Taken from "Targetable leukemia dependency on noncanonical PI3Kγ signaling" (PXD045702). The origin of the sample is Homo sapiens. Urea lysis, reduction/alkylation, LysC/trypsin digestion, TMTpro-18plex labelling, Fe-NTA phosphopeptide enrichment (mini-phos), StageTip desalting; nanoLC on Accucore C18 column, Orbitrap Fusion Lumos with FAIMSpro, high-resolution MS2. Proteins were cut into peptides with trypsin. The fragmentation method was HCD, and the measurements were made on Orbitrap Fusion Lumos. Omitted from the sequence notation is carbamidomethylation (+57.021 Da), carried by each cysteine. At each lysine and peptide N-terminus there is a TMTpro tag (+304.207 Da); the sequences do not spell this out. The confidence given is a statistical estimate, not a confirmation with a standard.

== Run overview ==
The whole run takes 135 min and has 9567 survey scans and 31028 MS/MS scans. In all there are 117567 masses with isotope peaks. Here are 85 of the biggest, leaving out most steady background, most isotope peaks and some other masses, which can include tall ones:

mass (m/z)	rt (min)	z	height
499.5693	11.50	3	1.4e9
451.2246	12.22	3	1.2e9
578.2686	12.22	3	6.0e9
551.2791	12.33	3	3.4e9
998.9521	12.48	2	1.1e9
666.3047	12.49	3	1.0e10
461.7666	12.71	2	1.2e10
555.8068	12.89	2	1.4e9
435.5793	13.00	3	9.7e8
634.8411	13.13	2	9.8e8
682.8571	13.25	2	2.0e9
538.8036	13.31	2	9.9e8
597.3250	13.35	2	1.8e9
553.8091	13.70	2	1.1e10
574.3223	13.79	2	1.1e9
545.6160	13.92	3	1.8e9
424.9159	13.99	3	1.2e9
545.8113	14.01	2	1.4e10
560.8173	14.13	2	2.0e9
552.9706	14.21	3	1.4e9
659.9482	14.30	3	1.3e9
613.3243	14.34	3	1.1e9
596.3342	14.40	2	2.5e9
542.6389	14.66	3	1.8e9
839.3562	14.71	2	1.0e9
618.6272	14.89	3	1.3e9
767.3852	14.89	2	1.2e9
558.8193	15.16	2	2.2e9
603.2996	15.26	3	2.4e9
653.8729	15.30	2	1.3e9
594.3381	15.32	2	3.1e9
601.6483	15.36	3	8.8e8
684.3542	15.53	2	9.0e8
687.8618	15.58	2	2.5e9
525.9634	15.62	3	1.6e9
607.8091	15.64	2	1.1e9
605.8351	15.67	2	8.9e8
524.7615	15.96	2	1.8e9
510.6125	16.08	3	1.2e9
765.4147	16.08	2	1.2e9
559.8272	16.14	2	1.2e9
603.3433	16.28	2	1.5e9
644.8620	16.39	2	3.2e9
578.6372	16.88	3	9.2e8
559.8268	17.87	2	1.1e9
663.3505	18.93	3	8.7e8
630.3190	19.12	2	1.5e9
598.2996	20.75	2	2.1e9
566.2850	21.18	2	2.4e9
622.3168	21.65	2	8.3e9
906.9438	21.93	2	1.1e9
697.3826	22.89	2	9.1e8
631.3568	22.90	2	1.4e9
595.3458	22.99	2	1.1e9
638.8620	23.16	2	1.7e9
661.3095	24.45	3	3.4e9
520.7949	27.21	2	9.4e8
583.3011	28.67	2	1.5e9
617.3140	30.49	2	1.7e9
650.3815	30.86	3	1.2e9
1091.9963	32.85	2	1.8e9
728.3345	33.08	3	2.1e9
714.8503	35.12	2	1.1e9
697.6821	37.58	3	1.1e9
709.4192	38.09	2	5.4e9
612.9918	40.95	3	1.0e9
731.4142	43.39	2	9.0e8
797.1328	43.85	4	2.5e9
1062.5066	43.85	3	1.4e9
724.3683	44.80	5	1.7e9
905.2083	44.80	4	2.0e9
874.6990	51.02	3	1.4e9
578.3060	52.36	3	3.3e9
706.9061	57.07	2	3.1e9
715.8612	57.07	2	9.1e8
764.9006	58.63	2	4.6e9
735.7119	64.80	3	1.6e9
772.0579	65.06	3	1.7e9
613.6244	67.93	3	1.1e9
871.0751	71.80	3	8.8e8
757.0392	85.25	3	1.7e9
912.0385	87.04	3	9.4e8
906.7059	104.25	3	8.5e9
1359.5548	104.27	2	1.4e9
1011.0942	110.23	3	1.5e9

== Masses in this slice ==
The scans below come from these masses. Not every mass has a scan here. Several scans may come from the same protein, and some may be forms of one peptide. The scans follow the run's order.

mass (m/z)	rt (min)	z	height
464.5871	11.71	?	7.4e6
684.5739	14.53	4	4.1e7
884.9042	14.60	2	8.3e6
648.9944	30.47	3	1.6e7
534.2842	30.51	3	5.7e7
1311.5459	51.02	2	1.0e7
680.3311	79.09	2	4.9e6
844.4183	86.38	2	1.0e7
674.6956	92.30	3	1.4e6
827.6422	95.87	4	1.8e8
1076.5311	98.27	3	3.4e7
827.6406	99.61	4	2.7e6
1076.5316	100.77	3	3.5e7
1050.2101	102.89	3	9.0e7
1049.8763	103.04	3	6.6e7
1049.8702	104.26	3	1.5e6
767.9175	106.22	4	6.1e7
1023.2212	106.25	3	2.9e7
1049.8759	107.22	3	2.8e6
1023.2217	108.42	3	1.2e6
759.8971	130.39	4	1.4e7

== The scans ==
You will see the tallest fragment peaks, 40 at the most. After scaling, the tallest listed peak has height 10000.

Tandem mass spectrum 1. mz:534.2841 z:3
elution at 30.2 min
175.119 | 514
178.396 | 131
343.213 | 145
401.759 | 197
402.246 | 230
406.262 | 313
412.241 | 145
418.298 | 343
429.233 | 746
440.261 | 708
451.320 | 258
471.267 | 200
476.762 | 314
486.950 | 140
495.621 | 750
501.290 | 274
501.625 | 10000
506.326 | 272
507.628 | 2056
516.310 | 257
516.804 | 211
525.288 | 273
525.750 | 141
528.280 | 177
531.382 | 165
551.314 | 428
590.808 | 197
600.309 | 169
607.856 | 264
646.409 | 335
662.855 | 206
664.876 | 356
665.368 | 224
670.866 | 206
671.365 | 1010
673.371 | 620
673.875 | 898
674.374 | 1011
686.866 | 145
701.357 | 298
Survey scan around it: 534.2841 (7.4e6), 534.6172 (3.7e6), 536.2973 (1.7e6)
Fragment matches: 175.12 [y1 +R], 402.25 [y3 +LN], 418.30 [b1 +L], 531.38 [b2 +I], 646.41 [b3 +D], 401.76 [b4^2+ +R], 516.80 [b6^2+ +TE], 600.31 [b7^2+ +S(ph)], 471.27 [y4-H3PO4], 701.36 [y6-H3PO4], 429.23 [y7-H3PO4^2+], 551.31 [b7-H3PO4^2+], 607.86 [b8-H3PO4^2+], 664.88 [b9-H3PO4^2+], 501.63 [precursor-H3PO4^3+], 528.28 [precursor-H2O^3+]
Best match: LIDRTES(ph)LNR
Reliability: 0.98
Lower-ranked matches: nothing close
Source protein: Lymphocyte-specific protein 1 (LSP1, P33241)

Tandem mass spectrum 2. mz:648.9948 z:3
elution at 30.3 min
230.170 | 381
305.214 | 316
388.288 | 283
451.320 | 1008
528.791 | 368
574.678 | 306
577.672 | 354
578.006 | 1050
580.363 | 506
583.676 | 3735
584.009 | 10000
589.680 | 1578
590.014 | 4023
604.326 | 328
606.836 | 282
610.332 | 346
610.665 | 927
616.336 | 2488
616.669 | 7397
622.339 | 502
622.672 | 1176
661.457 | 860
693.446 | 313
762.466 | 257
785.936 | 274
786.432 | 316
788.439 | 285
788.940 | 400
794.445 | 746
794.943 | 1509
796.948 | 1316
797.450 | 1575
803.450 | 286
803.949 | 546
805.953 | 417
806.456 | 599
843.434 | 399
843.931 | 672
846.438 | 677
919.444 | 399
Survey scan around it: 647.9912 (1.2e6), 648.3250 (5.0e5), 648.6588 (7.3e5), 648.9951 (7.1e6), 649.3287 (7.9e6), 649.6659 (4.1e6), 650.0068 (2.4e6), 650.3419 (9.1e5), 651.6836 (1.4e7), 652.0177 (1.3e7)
Fragment matches: 451.32 [y1 +K], 580.36 [y2 +E], 693.45 [y3 +I], 622.34 [y7^2+], 762.47 [y4-H3PO4], 843.43 [y4-NH3], 604.33 [b3-H3PO4], 616.34 [precursor-H3PO4^3+], 305.21 [cleaved tag]
Best match: TES(ph)LNRS(ph)IEK
Reliability: 0.50
Lower-ranked matches: T(ph)ESLNRS(ph)IEK (0.40)
The peaks do not settle the modification site.
Source protein: Lymphocyte-specific protein 1 (LSP1, P33241)

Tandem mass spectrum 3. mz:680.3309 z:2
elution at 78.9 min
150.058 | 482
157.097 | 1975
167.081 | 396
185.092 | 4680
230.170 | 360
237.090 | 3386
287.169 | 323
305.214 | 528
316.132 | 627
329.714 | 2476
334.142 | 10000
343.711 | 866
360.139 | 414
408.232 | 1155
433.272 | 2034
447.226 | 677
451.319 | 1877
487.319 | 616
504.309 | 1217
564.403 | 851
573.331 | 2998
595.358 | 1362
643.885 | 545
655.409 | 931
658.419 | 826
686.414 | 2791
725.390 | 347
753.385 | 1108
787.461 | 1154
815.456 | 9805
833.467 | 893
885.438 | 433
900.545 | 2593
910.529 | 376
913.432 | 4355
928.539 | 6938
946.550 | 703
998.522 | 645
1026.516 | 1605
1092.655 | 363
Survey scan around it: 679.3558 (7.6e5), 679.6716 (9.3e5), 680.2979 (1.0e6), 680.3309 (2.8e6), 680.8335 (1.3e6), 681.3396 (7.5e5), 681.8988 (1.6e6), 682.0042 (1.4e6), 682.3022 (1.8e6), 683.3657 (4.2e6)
Fragment matches: 150.06 [y1 +M], 237.09 [y2 +S], 334.14 [y3 +P], 447.23 [y4 +L], 433.27 [b1 +Q], 504.31 [b2 +A], 913.43 [b5 +S(ph)IE], 1026.52 [b6 +L], 316.13 [y3-H2O], 573.33 [b3-H3PO4], 686.41 [b4-H3PO4], 815.46 [b5-H3PO4], 928.54 [b6-H3PO4], 885.44 [a5], 998.52 [a6], 157.10 [int PS-CO], 167.08 [int PS-H2O], 185.09 [int PS], 305.21 [cleaved tag]
Best match: QAS(ph)IELPSM
Reliability: 0.99
Lower-ranked matches: nothing close
Source protein: Lymphocyte-specific protein 1 (LSP1, P33241)

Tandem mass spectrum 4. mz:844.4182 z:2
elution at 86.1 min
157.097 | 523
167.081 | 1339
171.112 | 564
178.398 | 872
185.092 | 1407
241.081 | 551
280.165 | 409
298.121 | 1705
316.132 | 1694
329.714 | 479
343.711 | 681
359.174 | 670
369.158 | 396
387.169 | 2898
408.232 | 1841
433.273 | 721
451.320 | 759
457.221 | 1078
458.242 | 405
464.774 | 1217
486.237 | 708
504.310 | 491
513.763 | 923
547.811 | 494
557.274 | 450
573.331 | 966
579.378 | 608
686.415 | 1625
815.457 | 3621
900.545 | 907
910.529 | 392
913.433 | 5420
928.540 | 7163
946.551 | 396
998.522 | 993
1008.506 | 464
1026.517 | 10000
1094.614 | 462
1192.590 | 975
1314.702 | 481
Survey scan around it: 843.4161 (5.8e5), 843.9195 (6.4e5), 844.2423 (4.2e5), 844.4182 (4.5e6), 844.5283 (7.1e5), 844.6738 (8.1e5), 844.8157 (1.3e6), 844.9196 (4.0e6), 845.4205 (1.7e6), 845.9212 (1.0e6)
Against scan 3, the neutral mass is about 328.17 Da heavier. Shared peaks include that scan's b1, b2, b5 and b6.
Fragment matches: 433.27 [b1 +Q], 504.31 [b2 +A], 913.43 [b5 +S(ph)IE], 1026.52 [b6 +L], 573.33 [b3-H3PO4], 686.42 [b4-H3PO4], 815.46 [b5-H3PO4], 928.54 [b6-H3PO4], 1008.51 [b6-H2O], 1192.59 [b8-H2O], 1314.70 [b10-H3PO4], 998.52 [a6], 157.10 [int PS-CO], 167.08 [int PS-H2O], 171.11 [int AV], 185.09 [int PS], 298.12 [int PSM-H2O], 316.13 [int PSM], 387.17 [int PSMA], 486.24 [int PSMAV], 557.27 [int PSMAVA]
Best match: QAS(ph)IELPSMAVAS
Reliability: 0.99
Lower-ranked matches: nothing close
Source protein: Lymphocyte-specific protein 1 (LSP1, P33241)

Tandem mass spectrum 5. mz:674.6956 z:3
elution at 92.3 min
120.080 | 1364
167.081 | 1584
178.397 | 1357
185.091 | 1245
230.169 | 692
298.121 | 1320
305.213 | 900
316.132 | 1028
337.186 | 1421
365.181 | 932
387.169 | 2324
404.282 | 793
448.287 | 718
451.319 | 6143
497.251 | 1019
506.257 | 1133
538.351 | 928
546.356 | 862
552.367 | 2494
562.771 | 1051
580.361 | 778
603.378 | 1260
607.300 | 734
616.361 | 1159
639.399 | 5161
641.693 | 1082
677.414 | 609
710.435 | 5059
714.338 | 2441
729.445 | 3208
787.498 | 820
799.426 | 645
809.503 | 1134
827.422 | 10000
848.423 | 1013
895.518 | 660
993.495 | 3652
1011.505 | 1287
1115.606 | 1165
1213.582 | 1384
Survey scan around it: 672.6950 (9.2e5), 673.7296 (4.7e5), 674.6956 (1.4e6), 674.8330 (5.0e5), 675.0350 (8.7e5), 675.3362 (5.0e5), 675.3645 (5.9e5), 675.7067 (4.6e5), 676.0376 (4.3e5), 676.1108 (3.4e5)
Fragment matches: 451.32 [y1 +K], 552.37 [y2 +T], 639.40 [y3 +S], 710.44 [y4 +A], 809.50 [y5 +V], 714.34 [b3 +S(ph)IE], 827.42 [b4 +L], 1011.51 [b6 +PS], 1213.58 [b8 +MA], 616.36 [b3-H3PO4], 729.45 [b4-H3PO4], 993.50 [b6-H2O], 1115.61 [b8-H3PO4], 799.43 [a4], 167.08 [int PS-H2O], 185.09 [int PS], 298.12 [int PSM-H2O], 316.13 [int PSM], 387.17 [int PSMA], 305.21 [cleaved tag]
Best match: S(ph)IELPSMAVASTK
Reliability: 0.90
Lower-ranked matches: nothing close
Source protein: Lymphocyte-specific protein 1 (LSP1, P33241)

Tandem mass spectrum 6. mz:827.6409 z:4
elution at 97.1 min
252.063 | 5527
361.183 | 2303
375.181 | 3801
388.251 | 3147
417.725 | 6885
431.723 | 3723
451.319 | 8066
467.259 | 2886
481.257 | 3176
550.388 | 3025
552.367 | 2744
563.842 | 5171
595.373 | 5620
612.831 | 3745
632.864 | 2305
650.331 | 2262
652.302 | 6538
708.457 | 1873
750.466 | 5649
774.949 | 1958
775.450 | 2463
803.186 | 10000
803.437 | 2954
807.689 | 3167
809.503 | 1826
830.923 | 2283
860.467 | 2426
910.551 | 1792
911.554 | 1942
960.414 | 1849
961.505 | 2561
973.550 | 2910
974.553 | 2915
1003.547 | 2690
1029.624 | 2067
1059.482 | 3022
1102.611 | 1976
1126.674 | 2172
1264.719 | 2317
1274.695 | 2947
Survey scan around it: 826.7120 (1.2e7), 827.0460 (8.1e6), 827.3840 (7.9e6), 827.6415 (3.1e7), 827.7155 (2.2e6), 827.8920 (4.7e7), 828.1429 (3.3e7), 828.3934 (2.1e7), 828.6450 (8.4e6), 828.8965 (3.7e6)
Fragment matches: 451.32 [y1 +K], 552.37 [y2 +T], 750.47 [y4 +PT], 612.83 [y8^2+], 960.41 [b5], 1059.48 [b6 +V], 1029.62 [y7-H3PO4], 1126.67 [y8-H3PO4], 563.84 [y8-H3PO4^2+], 652.30 [b3-H3PO4], 961.51 [b6-H3PO4]
Best match: T(ph)PS(ph)PLVLEGTIEQSS(ph)PPLS(ph)PTTK
Reliability: 0.50
Lower-ranked matches: T(ph)PS(ph)PLVLEGT(ph)IEQSSPPLS(ph)PTTK (0.20); T(ph)PS(ph)PLVLEGTIEQS(ph)SPPLS(ph)PTTK (0.15)
The peaks do not settle the modification site.
Source protein: Lymphocyte-specific protein 1 (LSP1, P33241)

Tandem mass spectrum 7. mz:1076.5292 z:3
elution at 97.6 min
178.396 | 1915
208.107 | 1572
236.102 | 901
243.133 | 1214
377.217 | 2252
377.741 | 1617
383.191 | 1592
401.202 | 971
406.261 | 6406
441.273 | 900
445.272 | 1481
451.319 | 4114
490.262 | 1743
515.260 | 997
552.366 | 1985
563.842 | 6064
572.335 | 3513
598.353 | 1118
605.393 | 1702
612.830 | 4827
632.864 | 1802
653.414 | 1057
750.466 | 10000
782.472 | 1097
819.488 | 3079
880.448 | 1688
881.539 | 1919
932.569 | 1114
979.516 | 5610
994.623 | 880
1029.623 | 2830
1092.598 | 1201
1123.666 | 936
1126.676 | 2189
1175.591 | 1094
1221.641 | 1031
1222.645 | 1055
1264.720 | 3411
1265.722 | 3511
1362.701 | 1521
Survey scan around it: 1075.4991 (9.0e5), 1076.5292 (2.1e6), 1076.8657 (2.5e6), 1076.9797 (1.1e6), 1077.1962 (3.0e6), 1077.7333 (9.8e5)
Fragment matches: 451.32 [y1 +K], 552.37 [y2 +T], 653.41 [y3 +T], 750.47 [y4 +P], 612.83 [y8^2+], 406.26 [b1 +T], 880.45 [b5], 979.52 [b6 +V], 1092.60 [b7 +L], 1221.64 [b8 +E], 819.49 [y5-H3PO4], 932.57 [y6-H3PO4], 1029.62 [y7-H3PO4], 1126.68 [y8-H3PO4], 563.84 [y8-H3PO4^2+], 572.34 [b3-H3PO4], 782.47 [b5-H3PO4], 881.54 [b6-H3PO4], 994.62 [b7-H3PO4], 1123.67 [b8-H3PO4], 243.13 [int LE], 401.20 [int LEGT], 1222.65 [b8 isotope]
Best match: TPS(ph)PLVLEGTIEQSS(ph)PPLS(ph)PTTK
Reliability: 0.60
Lower-ranked matches: TPS(ph)PLVLEGTIEQS(ph)SPPLS(ph)PTTK (0.20); TPS(ph)PLVLEGT(ph)IEQSSPPLS(ph)PTTK (0.15)
The peaks do not settle the modification site.
Source protein: Lymphocyte-specific protein 1 (LSP1, P33241)

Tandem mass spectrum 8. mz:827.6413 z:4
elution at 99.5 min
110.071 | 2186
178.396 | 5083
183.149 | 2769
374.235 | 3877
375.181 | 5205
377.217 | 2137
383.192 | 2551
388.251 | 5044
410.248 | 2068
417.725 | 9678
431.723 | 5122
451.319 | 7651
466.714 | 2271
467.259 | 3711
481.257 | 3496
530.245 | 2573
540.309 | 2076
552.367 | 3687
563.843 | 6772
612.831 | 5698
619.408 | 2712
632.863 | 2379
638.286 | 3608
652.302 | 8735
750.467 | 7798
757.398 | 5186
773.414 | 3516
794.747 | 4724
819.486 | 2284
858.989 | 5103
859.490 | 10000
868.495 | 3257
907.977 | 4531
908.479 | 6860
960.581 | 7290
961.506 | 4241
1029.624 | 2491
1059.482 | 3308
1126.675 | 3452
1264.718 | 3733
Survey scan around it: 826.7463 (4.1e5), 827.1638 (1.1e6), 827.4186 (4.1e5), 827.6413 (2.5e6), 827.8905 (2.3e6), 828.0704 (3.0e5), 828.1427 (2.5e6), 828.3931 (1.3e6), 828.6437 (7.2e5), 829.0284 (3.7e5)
Fragment matches: 451.32 [y1 +K], 552.37 [y2 +T], 750.47 [y4 +PT], 612.83 [y8^2+], 1059.48 [b6], 819.49 [y5-H3PO4], 410.25 [y5-H3PO4^2+], 1029.62 [y7-H3PO4], 1126.68 [y8-H3PO4], 563.84 [y8-H3PO4^2+], 652.30 [b3-H3PO4], 961.51 [b6-H3PO4]
Best match: T(ph)PS(ph)PLVLEGTIEQSS(ph)PPLS(ph)PTTK
Reliability: 0.55
Lower-ranked matches: T(ph)PS(ph)PLVLEGT(ph)IEQSSPPLS(ph)PTTK (0.20); T(ph)PS(ph)PLVLEGTIEQS(ph)SPPLS(ph)PTTK (0.15)
The peaks do not settle the modification site.
Source protein: Lymphocyte-specific protein 1 (LSP1, P33241)

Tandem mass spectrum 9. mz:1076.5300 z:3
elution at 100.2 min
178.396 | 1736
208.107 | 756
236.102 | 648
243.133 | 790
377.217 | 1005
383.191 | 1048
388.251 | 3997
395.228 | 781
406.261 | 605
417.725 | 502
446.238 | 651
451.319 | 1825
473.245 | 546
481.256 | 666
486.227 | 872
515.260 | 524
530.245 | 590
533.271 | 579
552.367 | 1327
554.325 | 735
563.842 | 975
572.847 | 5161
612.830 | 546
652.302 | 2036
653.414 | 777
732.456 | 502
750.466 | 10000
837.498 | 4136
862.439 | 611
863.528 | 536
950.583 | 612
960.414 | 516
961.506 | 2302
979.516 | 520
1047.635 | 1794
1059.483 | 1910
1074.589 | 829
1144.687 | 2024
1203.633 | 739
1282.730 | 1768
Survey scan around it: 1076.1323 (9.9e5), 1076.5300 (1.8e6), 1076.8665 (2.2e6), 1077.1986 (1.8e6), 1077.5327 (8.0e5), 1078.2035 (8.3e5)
Fragment matches: 451.32 [y1 +K], 552.37 [y2 +T], 653.41 [y3 +T], 750.47 [y4 +P], 837.50 [y5 +S], 950.58 [y6 +L], 1047.64 [y7 +P], 1144.69 [y8 +P], 572.85 [y8^2+], 486.23 [b1 +T(ph)], 960.41 [b5], 1059.48 [b6 +V], 732.46 [y4-H2O], 563.84 [y8-H2O^2+], 979.52 [y16-H3PO4^2+], 652.30 [b3-H3PO4], 862.44 [b5-H3PO4], 961.51 [b6-H3PO4], 1074.59 [b7-H3PO4], 1203.63 [b8-H3PO4], 243.13 [int LE], 395.23 [int PPLS]
Best match: T(ph)PS(ph)PLVLEGTIEQSS(ph)PPLSPTTK
Reliability: 0.60
Lower-ranked matches: T(ph)PS(ph)PLVLEGTIEQS(ph)SPPLSPTTK (0.25); T(ph)PS(ph)PLVLEGT(ph)IEQSSPPLSPTTK (0.15)
The peaks do not settle the modification site.
Source protein: Lymphocyte-specific protein 1 (LSP1, P33241)

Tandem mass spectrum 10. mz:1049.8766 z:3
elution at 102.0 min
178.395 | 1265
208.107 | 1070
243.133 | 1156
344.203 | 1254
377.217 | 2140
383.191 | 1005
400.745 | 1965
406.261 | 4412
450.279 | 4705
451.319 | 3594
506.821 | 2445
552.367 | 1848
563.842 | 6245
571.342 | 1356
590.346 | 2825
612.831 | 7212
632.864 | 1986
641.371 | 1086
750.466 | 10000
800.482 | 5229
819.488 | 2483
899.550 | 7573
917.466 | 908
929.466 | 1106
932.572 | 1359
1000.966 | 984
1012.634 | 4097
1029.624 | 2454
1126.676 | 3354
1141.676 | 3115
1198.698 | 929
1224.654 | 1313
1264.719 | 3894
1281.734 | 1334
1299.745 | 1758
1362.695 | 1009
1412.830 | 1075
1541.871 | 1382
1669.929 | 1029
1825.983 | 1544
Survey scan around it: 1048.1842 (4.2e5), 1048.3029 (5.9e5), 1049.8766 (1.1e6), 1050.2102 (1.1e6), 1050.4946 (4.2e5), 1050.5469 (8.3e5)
Fragment matches: 451.32 [y1 +K], 552.37 [y2 +T], 750.47 [y4 +PT], 917.47 [y5 +S(ph)], 1224.65 [y8 +PPL], 612.83 [y8^2+], 406.26 [b1 +T], 590.35 [b3 +PS], 800.48 [b5 +PL], 899.55 [b6 +V], 1012.63 [b7 +L], 1141.68 [b8 +E], 1198.70 [b9 +G], 1299.75 [b10 +T], 1412.83 [b11 +I], 1541.87 [b12 +E], 1669.93 [b13 +Q], 819.49 [y5-H3PO4], 932.57 [y6-H3PO4], 1029.62 [y7-H3PO4], 1126.68 [y8-H3PO4], 563.84 [y8-H3PO4^2+], 1281.73 [b10-H2O], 1825.98 [b15-H3PO4], 243.13 [int LE]
Best match: TPSPLVLEGTIEQSS(ph)PPLS(ph)PTTK
Reliability: 0.80
Lower-ranked matches: TPSPLVLEGTIEQS(ph)SPPLS(ph)PTTK (0.20)
The peaks do not settle the modification site.
Source protein: Lymphocyte-specific protein 1 (LSP1, P33241)

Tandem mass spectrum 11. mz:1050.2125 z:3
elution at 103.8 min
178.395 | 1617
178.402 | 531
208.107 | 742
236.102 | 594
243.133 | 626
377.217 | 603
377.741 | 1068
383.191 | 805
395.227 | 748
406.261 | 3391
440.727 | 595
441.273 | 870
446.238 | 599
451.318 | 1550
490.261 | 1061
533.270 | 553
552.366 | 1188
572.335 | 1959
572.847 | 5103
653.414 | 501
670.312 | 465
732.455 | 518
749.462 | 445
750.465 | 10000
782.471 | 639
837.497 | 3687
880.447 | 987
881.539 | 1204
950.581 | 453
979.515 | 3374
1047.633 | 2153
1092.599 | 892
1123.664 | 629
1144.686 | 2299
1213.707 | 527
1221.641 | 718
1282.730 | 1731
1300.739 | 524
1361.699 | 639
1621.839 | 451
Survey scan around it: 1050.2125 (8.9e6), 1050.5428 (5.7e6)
Fragment matches: 451.32 [y1 +K], 552.37 [y2 +T], 653.41 [y3 +T], 750.47 [y4 +P], 837.50 [y5 +S], 950.58 [y6 +L], 1047.63 [y7 +P], 1144.69 [y8 +P], 572.85 [y8^2+], 406.26 [b1 +T], 670.31 [b3 +PS(ph)], 880.45 [b5 +PL], 979.52 [b6 +V], 1092.60 [b7 +L], 1221.64 [b8 +E], 1621.84 [b12], 732.46 [y4-H2O], 1213.71 [y9-H3PO4], 1300.74 [y10-H3PO4], 572.34 [b3-H3PO4], 782.47 [b5-H3PO4], 881.54 [b6-H3PO4], 1123.66 [b8-H3PO4], 1361.70 [b10-H2O], 243.13 [int LE], 395.23 [int PPLS]
Best match: TPS(ph)PLVLEGTIEQSS(ph)PPLSPTTK isolated at M+1
Reliability: 0.90
Lower-ranked matches: TPS(ph)PLVLEGTIEQS(ph)SPPLSPTTK isolated at M+1 (0.05)
The peaks do not settle the modification site.
Source protein: Lymphocyte-specific protein 1 (LSP1, P33241)

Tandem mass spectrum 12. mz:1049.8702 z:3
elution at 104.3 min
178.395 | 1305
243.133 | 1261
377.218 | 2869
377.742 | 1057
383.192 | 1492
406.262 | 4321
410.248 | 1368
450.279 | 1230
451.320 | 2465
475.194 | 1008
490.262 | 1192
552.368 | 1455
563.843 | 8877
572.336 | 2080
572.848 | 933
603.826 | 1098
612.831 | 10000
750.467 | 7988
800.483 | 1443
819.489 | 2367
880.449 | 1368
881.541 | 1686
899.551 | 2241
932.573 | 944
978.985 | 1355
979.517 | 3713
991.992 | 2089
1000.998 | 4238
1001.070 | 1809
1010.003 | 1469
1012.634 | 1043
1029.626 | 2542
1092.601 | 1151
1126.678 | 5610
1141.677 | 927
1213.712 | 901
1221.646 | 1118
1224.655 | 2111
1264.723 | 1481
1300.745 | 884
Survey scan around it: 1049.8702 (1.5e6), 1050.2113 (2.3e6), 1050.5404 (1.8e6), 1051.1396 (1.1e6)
Fragment matches: 451.32 [y1 +K], 552.37 [y2 +T], 750.47 [y4 +PT], 1224.66 [y8], 612.83 [y8^2+], 406.26 [b1 +T], 880.45 [b5], 979.52 [b6 +V], 1092.60 [b7 +L], 1221.65 [b8 +E], 819.49 [y5-H3PO4], 410.25 [y5-H3PO4^2+], 932.57 [y6-H3PO4], 1029.63 [y7-H3PO4], 1126.68 [y8-H3PO4], 563.84 [y8-H3PO4^2+], 603.83 [y8-H2O^2+], 1213.71 [y9-H3PO4], 1300.75 [y10-H3PO4], 572.34 [b3-H3PO4], 881.54 [b6-H3PO4], 243.13 [int LE], 475.19 [int PS(ph)PL]
Best match: TPS(ph)PLVLEGTIEQSSPPLS(ph)PTTK
Reliability: 0.85
Lower-ranked matches: nothing close
Source protein: Lymphocyte-specific protein 1 (LSP1, P33241)

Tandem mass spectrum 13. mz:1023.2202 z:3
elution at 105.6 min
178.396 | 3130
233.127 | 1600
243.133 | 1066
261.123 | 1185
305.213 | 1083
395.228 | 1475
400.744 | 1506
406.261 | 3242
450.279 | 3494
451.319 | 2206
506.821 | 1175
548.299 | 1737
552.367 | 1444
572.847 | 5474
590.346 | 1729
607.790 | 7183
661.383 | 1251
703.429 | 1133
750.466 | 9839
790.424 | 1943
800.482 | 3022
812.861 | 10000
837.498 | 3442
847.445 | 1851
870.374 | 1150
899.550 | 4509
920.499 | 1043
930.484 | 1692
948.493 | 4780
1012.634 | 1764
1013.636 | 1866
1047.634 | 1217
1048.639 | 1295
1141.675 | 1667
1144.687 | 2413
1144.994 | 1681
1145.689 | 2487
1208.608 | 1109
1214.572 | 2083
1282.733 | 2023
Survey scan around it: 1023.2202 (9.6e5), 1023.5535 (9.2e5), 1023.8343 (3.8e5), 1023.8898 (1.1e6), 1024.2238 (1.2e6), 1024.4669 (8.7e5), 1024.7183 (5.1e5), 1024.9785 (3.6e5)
Compared with scan 12, the neutral mass is about 79.95 Da lighter. Shared peaks include that scan's b1, y1, y2 and y4. Shifted by that mass: scan 12's b5 to 800.48, b6 to 899.55, b7 to 1012.63, b8 to 1141.68, y8 to 1144.69.
Fragment matches: 451.32 [y1 +K], 552.37 [y2 +T], 750.47 [y4 +PT], 837.50 [y5 +S], 1047.63 [y7 +PL], 1144.69 [y8 +P], 572.85 [y8^2+], 406.26 [b1 +T], 590.35 [b3 +PS], 800.48 [b5 +PL], 899.55 [b6 +V], 1012.63 [b7 +L], 1141.68 [b8 +E], 243.13 [int LE], 395.23 [int PSPL], 305.21 [cleaved tag], 1013.64 [b7 isotope], 1048.64 [y7 isotope], 1145.69 [y8 isotope]
Best match: TPSPLVLEGTIEQSS(ph)PPLSPTTK
Reliability: 0.55
Lower-ranked matches: TPSPLVLEGT(ph)IEQSSPPLSPTTK (0.20); TPSPLVLEGTIEQS(ph)SPPLSPTTK (0.20)
The peaks do not settle the modification site.
Source protein: Lymphocyte-specific protein 1 (LSP1, P33241)

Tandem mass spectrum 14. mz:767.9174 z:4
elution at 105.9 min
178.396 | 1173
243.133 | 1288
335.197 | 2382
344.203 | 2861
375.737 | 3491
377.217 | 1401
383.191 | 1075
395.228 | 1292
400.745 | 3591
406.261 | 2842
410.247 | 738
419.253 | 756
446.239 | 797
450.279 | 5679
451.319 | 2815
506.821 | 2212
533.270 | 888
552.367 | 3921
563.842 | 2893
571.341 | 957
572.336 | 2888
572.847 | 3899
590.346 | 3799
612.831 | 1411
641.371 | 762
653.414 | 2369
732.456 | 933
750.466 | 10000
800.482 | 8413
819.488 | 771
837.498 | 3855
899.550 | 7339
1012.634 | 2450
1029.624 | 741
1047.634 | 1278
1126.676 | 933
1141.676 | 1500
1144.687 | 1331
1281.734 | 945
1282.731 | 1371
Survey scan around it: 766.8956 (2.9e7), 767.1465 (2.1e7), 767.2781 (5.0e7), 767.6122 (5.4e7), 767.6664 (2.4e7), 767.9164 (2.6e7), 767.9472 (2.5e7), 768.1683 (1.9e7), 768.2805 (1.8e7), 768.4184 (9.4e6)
Fragment matches: 451.32 [y1 +K], 552.37 [y2 +T], 653.41 [y3 +T], 750.47 [y4 +P], 375.74 [y4^2+], 837.50 [y5 +S], 419.25 [y5^2+], 1047.63 [y7 +PL], 1144.69 [y8 +P], 572.85 [y8^2+], 406.26 [b1 +T], 590.35 [b3 +PS], 800.48 [b5 +PL], 899.55 [b6 +V], 1012.63 [b7 +L], 1141.68 [b8 +E], 732.46 [y4-H2O], 819.49 [y5-H2O], 410.25 [y5-H2O^2+], 1029.62 [y7-H2O], 1126.68 [y8-H2O], 563.84 [y8-H2O^2+], 572.34 [b3-H2O], 1281.73 [b10-H2O], 243.13 [int LE], 395.23 [int PSPL], 1282.73 [b10-H2O isotope]
Best match: TPSPLVLEGTIEQSS(ph)PPLSPTTK isolated at M+1
Reliability: 0.45
Lower-ranked matches: TPSPLVLEGT(ph)IEQSSPPLSPTTK isolated at M+1 (0.40); TPSPLVLEGTIEQS(ph)SPPLSPTTK isolated at M+1 (0.10)
The peaks do not settle the modification site.
Source protein: Lymphocyte-specific protein 1 (LSP1, P33241)

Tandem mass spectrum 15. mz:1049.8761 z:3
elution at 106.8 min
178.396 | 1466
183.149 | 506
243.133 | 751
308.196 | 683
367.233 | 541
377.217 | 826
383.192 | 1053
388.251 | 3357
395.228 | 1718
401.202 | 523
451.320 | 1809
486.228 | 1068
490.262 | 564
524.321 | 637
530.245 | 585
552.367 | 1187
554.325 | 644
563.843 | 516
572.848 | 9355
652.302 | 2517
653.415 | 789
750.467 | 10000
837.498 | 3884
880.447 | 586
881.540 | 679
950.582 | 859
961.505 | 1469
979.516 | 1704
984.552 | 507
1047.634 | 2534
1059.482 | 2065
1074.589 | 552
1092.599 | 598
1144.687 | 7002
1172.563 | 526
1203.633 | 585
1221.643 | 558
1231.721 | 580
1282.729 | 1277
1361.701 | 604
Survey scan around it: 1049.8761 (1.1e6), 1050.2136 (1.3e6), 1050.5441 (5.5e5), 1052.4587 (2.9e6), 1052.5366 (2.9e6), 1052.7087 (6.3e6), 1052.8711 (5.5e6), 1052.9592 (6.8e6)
Same precursor as scan 12, but 3 min later. A modification may sit on another residue here, which would move the fragments between the two sites. Recurring here: scan 12's y1, y2 and y4.
Fragment matches: 451.32 [y1 +K], 552.37 [y2 +T], 653.42 [y3 +T], 750.47 [y4 +P], 837.50 [y5 +S], 950.58 [y6 +L], 1047.63 [y7 +P], 524.32 [y7^2+], 1144.69 [y8 +P], 572.85 [y8^2+], 1231.72 [y9 +S], 486.23 [b1 +T(ph)], 1059.48 [b6], 1172.56 [b7 +L], 563.84 [y8-H2O^2+], 979.52 [y16-H2O^2+], 652.30 [b3-H3PO4], 961.51 [b6-H3PO4], 1074.59 [b7-H3PO4], 1203.63 [b8-H3PO4], 1361.70 [b10-H3PO4], 243.13 [int LE], 308.20 [int PPL], 395.23 [int SPPL], 401.20 [int LEGT]
Best match: T(ph)PS(ph)PLVLEGTIEQSSPPLSPTTK
Reliability: 0.95
Lower-ranked matches: nothing close
Source protein: Lymphocyte-specific protein 1 (LSP1, P33241)

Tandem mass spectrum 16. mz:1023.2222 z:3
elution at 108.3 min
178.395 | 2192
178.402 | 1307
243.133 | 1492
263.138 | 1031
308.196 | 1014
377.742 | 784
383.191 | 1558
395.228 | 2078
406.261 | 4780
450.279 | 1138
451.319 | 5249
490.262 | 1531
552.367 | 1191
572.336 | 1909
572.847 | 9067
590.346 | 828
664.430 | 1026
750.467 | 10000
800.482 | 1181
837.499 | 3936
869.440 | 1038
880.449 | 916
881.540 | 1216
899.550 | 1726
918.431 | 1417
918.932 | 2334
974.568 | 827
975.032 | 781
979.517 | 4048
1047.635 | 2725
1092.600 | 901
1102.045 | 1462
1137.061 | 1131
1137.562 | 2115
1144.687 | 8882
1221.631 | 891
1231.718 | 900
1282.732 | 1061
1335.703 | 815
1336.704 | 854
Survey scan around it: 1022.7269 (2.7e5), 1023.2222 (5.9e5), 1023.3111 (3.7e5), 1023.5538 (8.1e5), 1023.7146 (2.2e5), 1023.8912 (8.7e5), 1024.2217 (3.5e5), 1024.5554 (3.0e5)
Against scan 12, the neutral mass is about 79.94 Da lighter. Recurring here: scan 12's b1, b5, b6, b7, y1, y2 and y4. Shifted by that mass, divided by the ion's charge: scan 12's y8 to 1144.69, y8^2+ to 572.85.
Fragment matches: 451.32 [y1 +K], 552.37 [y2 +T], 750.47 [y4 +PT], 837.50 [y5 +S], 1047.64 [y7 +PL], 1144.69 [y8 +P], 572.85 [y8^2+], 1231.72 [y9 +S], 406.26 [b1 +T], 880.45 [b5], 979.52 [b6 +V], 1092.60 [b7 +L], 572.34 [b3-H3PO4], 881.54 [b6-H3PO4], 243.13 [int LE], 308.20 [int PPL], 395.23 [int SPPL]
Best match: TPS(ph)PLVLEGTIEQSSPPLSPTTK
Reliability: 0.99
Lower-ranked matches: nothing close
Source protein: Lymphocyte-specific protein 1 (LSP1, P33241)

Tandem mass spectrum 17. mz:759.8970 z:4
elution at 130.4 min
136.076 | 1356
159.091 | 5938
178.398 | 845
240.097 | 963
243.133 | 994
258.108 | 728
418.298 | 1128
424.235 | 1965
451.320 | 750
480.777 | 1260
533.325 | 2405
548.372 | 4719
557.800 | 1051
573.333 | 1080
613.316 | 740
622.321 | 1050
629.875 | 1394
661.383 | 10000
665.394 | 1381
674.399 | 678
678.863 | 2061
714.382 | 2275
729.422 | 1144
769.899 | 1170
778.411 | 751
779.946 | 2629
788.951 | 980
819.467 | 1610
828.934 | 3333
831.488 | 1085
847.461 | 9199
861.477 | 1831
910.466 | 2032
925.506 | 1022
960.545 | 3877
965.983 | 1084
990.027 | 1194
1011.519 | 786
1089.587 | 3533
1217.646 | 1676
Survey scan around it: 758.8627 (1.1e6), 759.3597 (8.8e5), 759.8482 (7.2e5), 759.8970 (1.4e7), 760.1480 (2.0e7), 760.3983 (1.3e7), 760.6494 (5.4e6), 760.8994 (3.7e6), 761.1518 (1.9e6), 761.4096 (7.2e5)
Fragment matches: 451.32 [y1 +K], 548.37 [y2 +P], 557.80 [y7^2+], 622.32 [y8^2+ +E], 678.86 [y9^2+ +I], 714.38 [y10^2+ +A], 778.41 [y11^2+ +Q], 828.93 [y12^2+ +T], 910.47 [y13^2+ +Y], 418.30 [b1 +I], 533.33 [b2 +D], 661.38 [b3 +Q], 847.46 [b4 +W], 960.55 [b5 +L], 1089.59 [b6 +E], 1217.65 [b7 +Q], 573.33 [y8-H3PO4^2+], 613.32 [y8-H2O^2+], 629.88 [y9-H3PO4^2+], 665.39 [y10-H3PO4^2+], 729.42 [y11-H3PO4^2+], 769.90 [y11-NH3^2+], 779.95 [y12-H3PO4^2+], 861.48 [y13-H3PO4^2+], 925.51 [y14-H3PO4^2+], 965.98 [y14-NH3^2+], 990.03 [y15-H3PO4^2+], 819.47 [a4], 240.10 [int EQ-H2O], 243.13 [int LE], 258.11 [int EQ], 136.08 [imm(Y)], 159.09 [imm(W)]
Best match: IDQWLEQYTQAIETAGRT(ph)PK
Reliability: 0.80
Lower-ranked matches: IDQWLEQYTQAIET(ph)AGRTPK (0.20)
The peaks do not settle the modification site.
Source protein: Lymphocyte-specific protein 1 (LSP1, P33241)

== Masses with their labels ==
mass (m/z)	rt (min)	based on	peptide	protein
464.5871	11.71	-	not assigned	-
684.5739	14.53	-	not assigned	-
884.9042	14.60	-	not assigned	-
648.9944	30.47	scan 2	TES(ph)LNRS(ph)IEK (site uncertain)	LSP1
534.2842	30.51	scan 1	LIDRTES(ph)LNR	LSP1
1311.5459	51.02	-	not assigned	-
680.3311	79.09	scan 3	QAS(ph)IELPSM	LSP1
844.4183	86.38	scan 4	QAS(ph)IELPSMAVAS	LSP1
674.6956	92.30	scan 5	S(ph)IELPSMAVASTK	LSP1
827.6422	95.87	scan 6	T(ph)PS(ph)PLVLEGTIEQSS(ph)PPLS(ph)PTTK (site uncertain)	LSP1
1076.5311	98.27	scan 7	TPS(ph)PLVLEGTIEQSS(ph)PPLS(ph)PTTK (site uncertain)	LSP1
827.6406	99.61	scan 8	T(ph)PS(ph)PLVLEGTIEQSS(ph)PPLS(ph)PTTK (site uncertain)	LSP1
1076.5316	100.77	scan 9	T(ph)PS(ph)PLVLEGTIEQSS(ph)PPLSPTTK (site uncertain)	LSP1
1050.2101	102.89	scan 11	TPS(ph)PLVLEGTIEQSS(ph)PPLSPTTK isolated at M+1 (site uncertain)	LSP1
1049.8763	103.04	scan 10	TPSPLVLEGTIEQSS(ph)PPLS(ph)PTTK (site uncertain)	LSP1
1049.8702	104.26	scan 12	TPS(ph)PLVLEGTIEQSSPPLS(ph)PTTK	LSP1
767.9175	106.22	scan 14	TPSPLVLEGTIEQSS(ph)PPLSPTTK isolated at M+1 (site uncertain)	LSP1
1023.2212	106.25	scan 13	TPSPLVLEGTIEQSS(ph)PPLSPTTK (site uncertain)	LSP1
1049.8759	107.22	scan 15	T(ph)PS(ph)PLVLEGTIEQSSPPLSPTTK	LSP1
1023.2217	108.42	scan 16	TPS(ph)PLVLEGTIEQSSPPLSPTTK	LSP1
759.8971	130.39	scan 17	IDQWLEQYTQAIETAGRT(ph)PK (site uncertain)	LSP1

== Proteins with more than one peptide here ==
- Scans 1, 2, 3, 4, 5, 6, 7, 8, 9, 10, 11, 12, 13, 14, 15, 16 and 17: 7 peptides of Lymphocyte-specific protein 1 (LSP1, P33241). These scans cover residues 175-211, 227-246 and 250-264 of its 339 residues.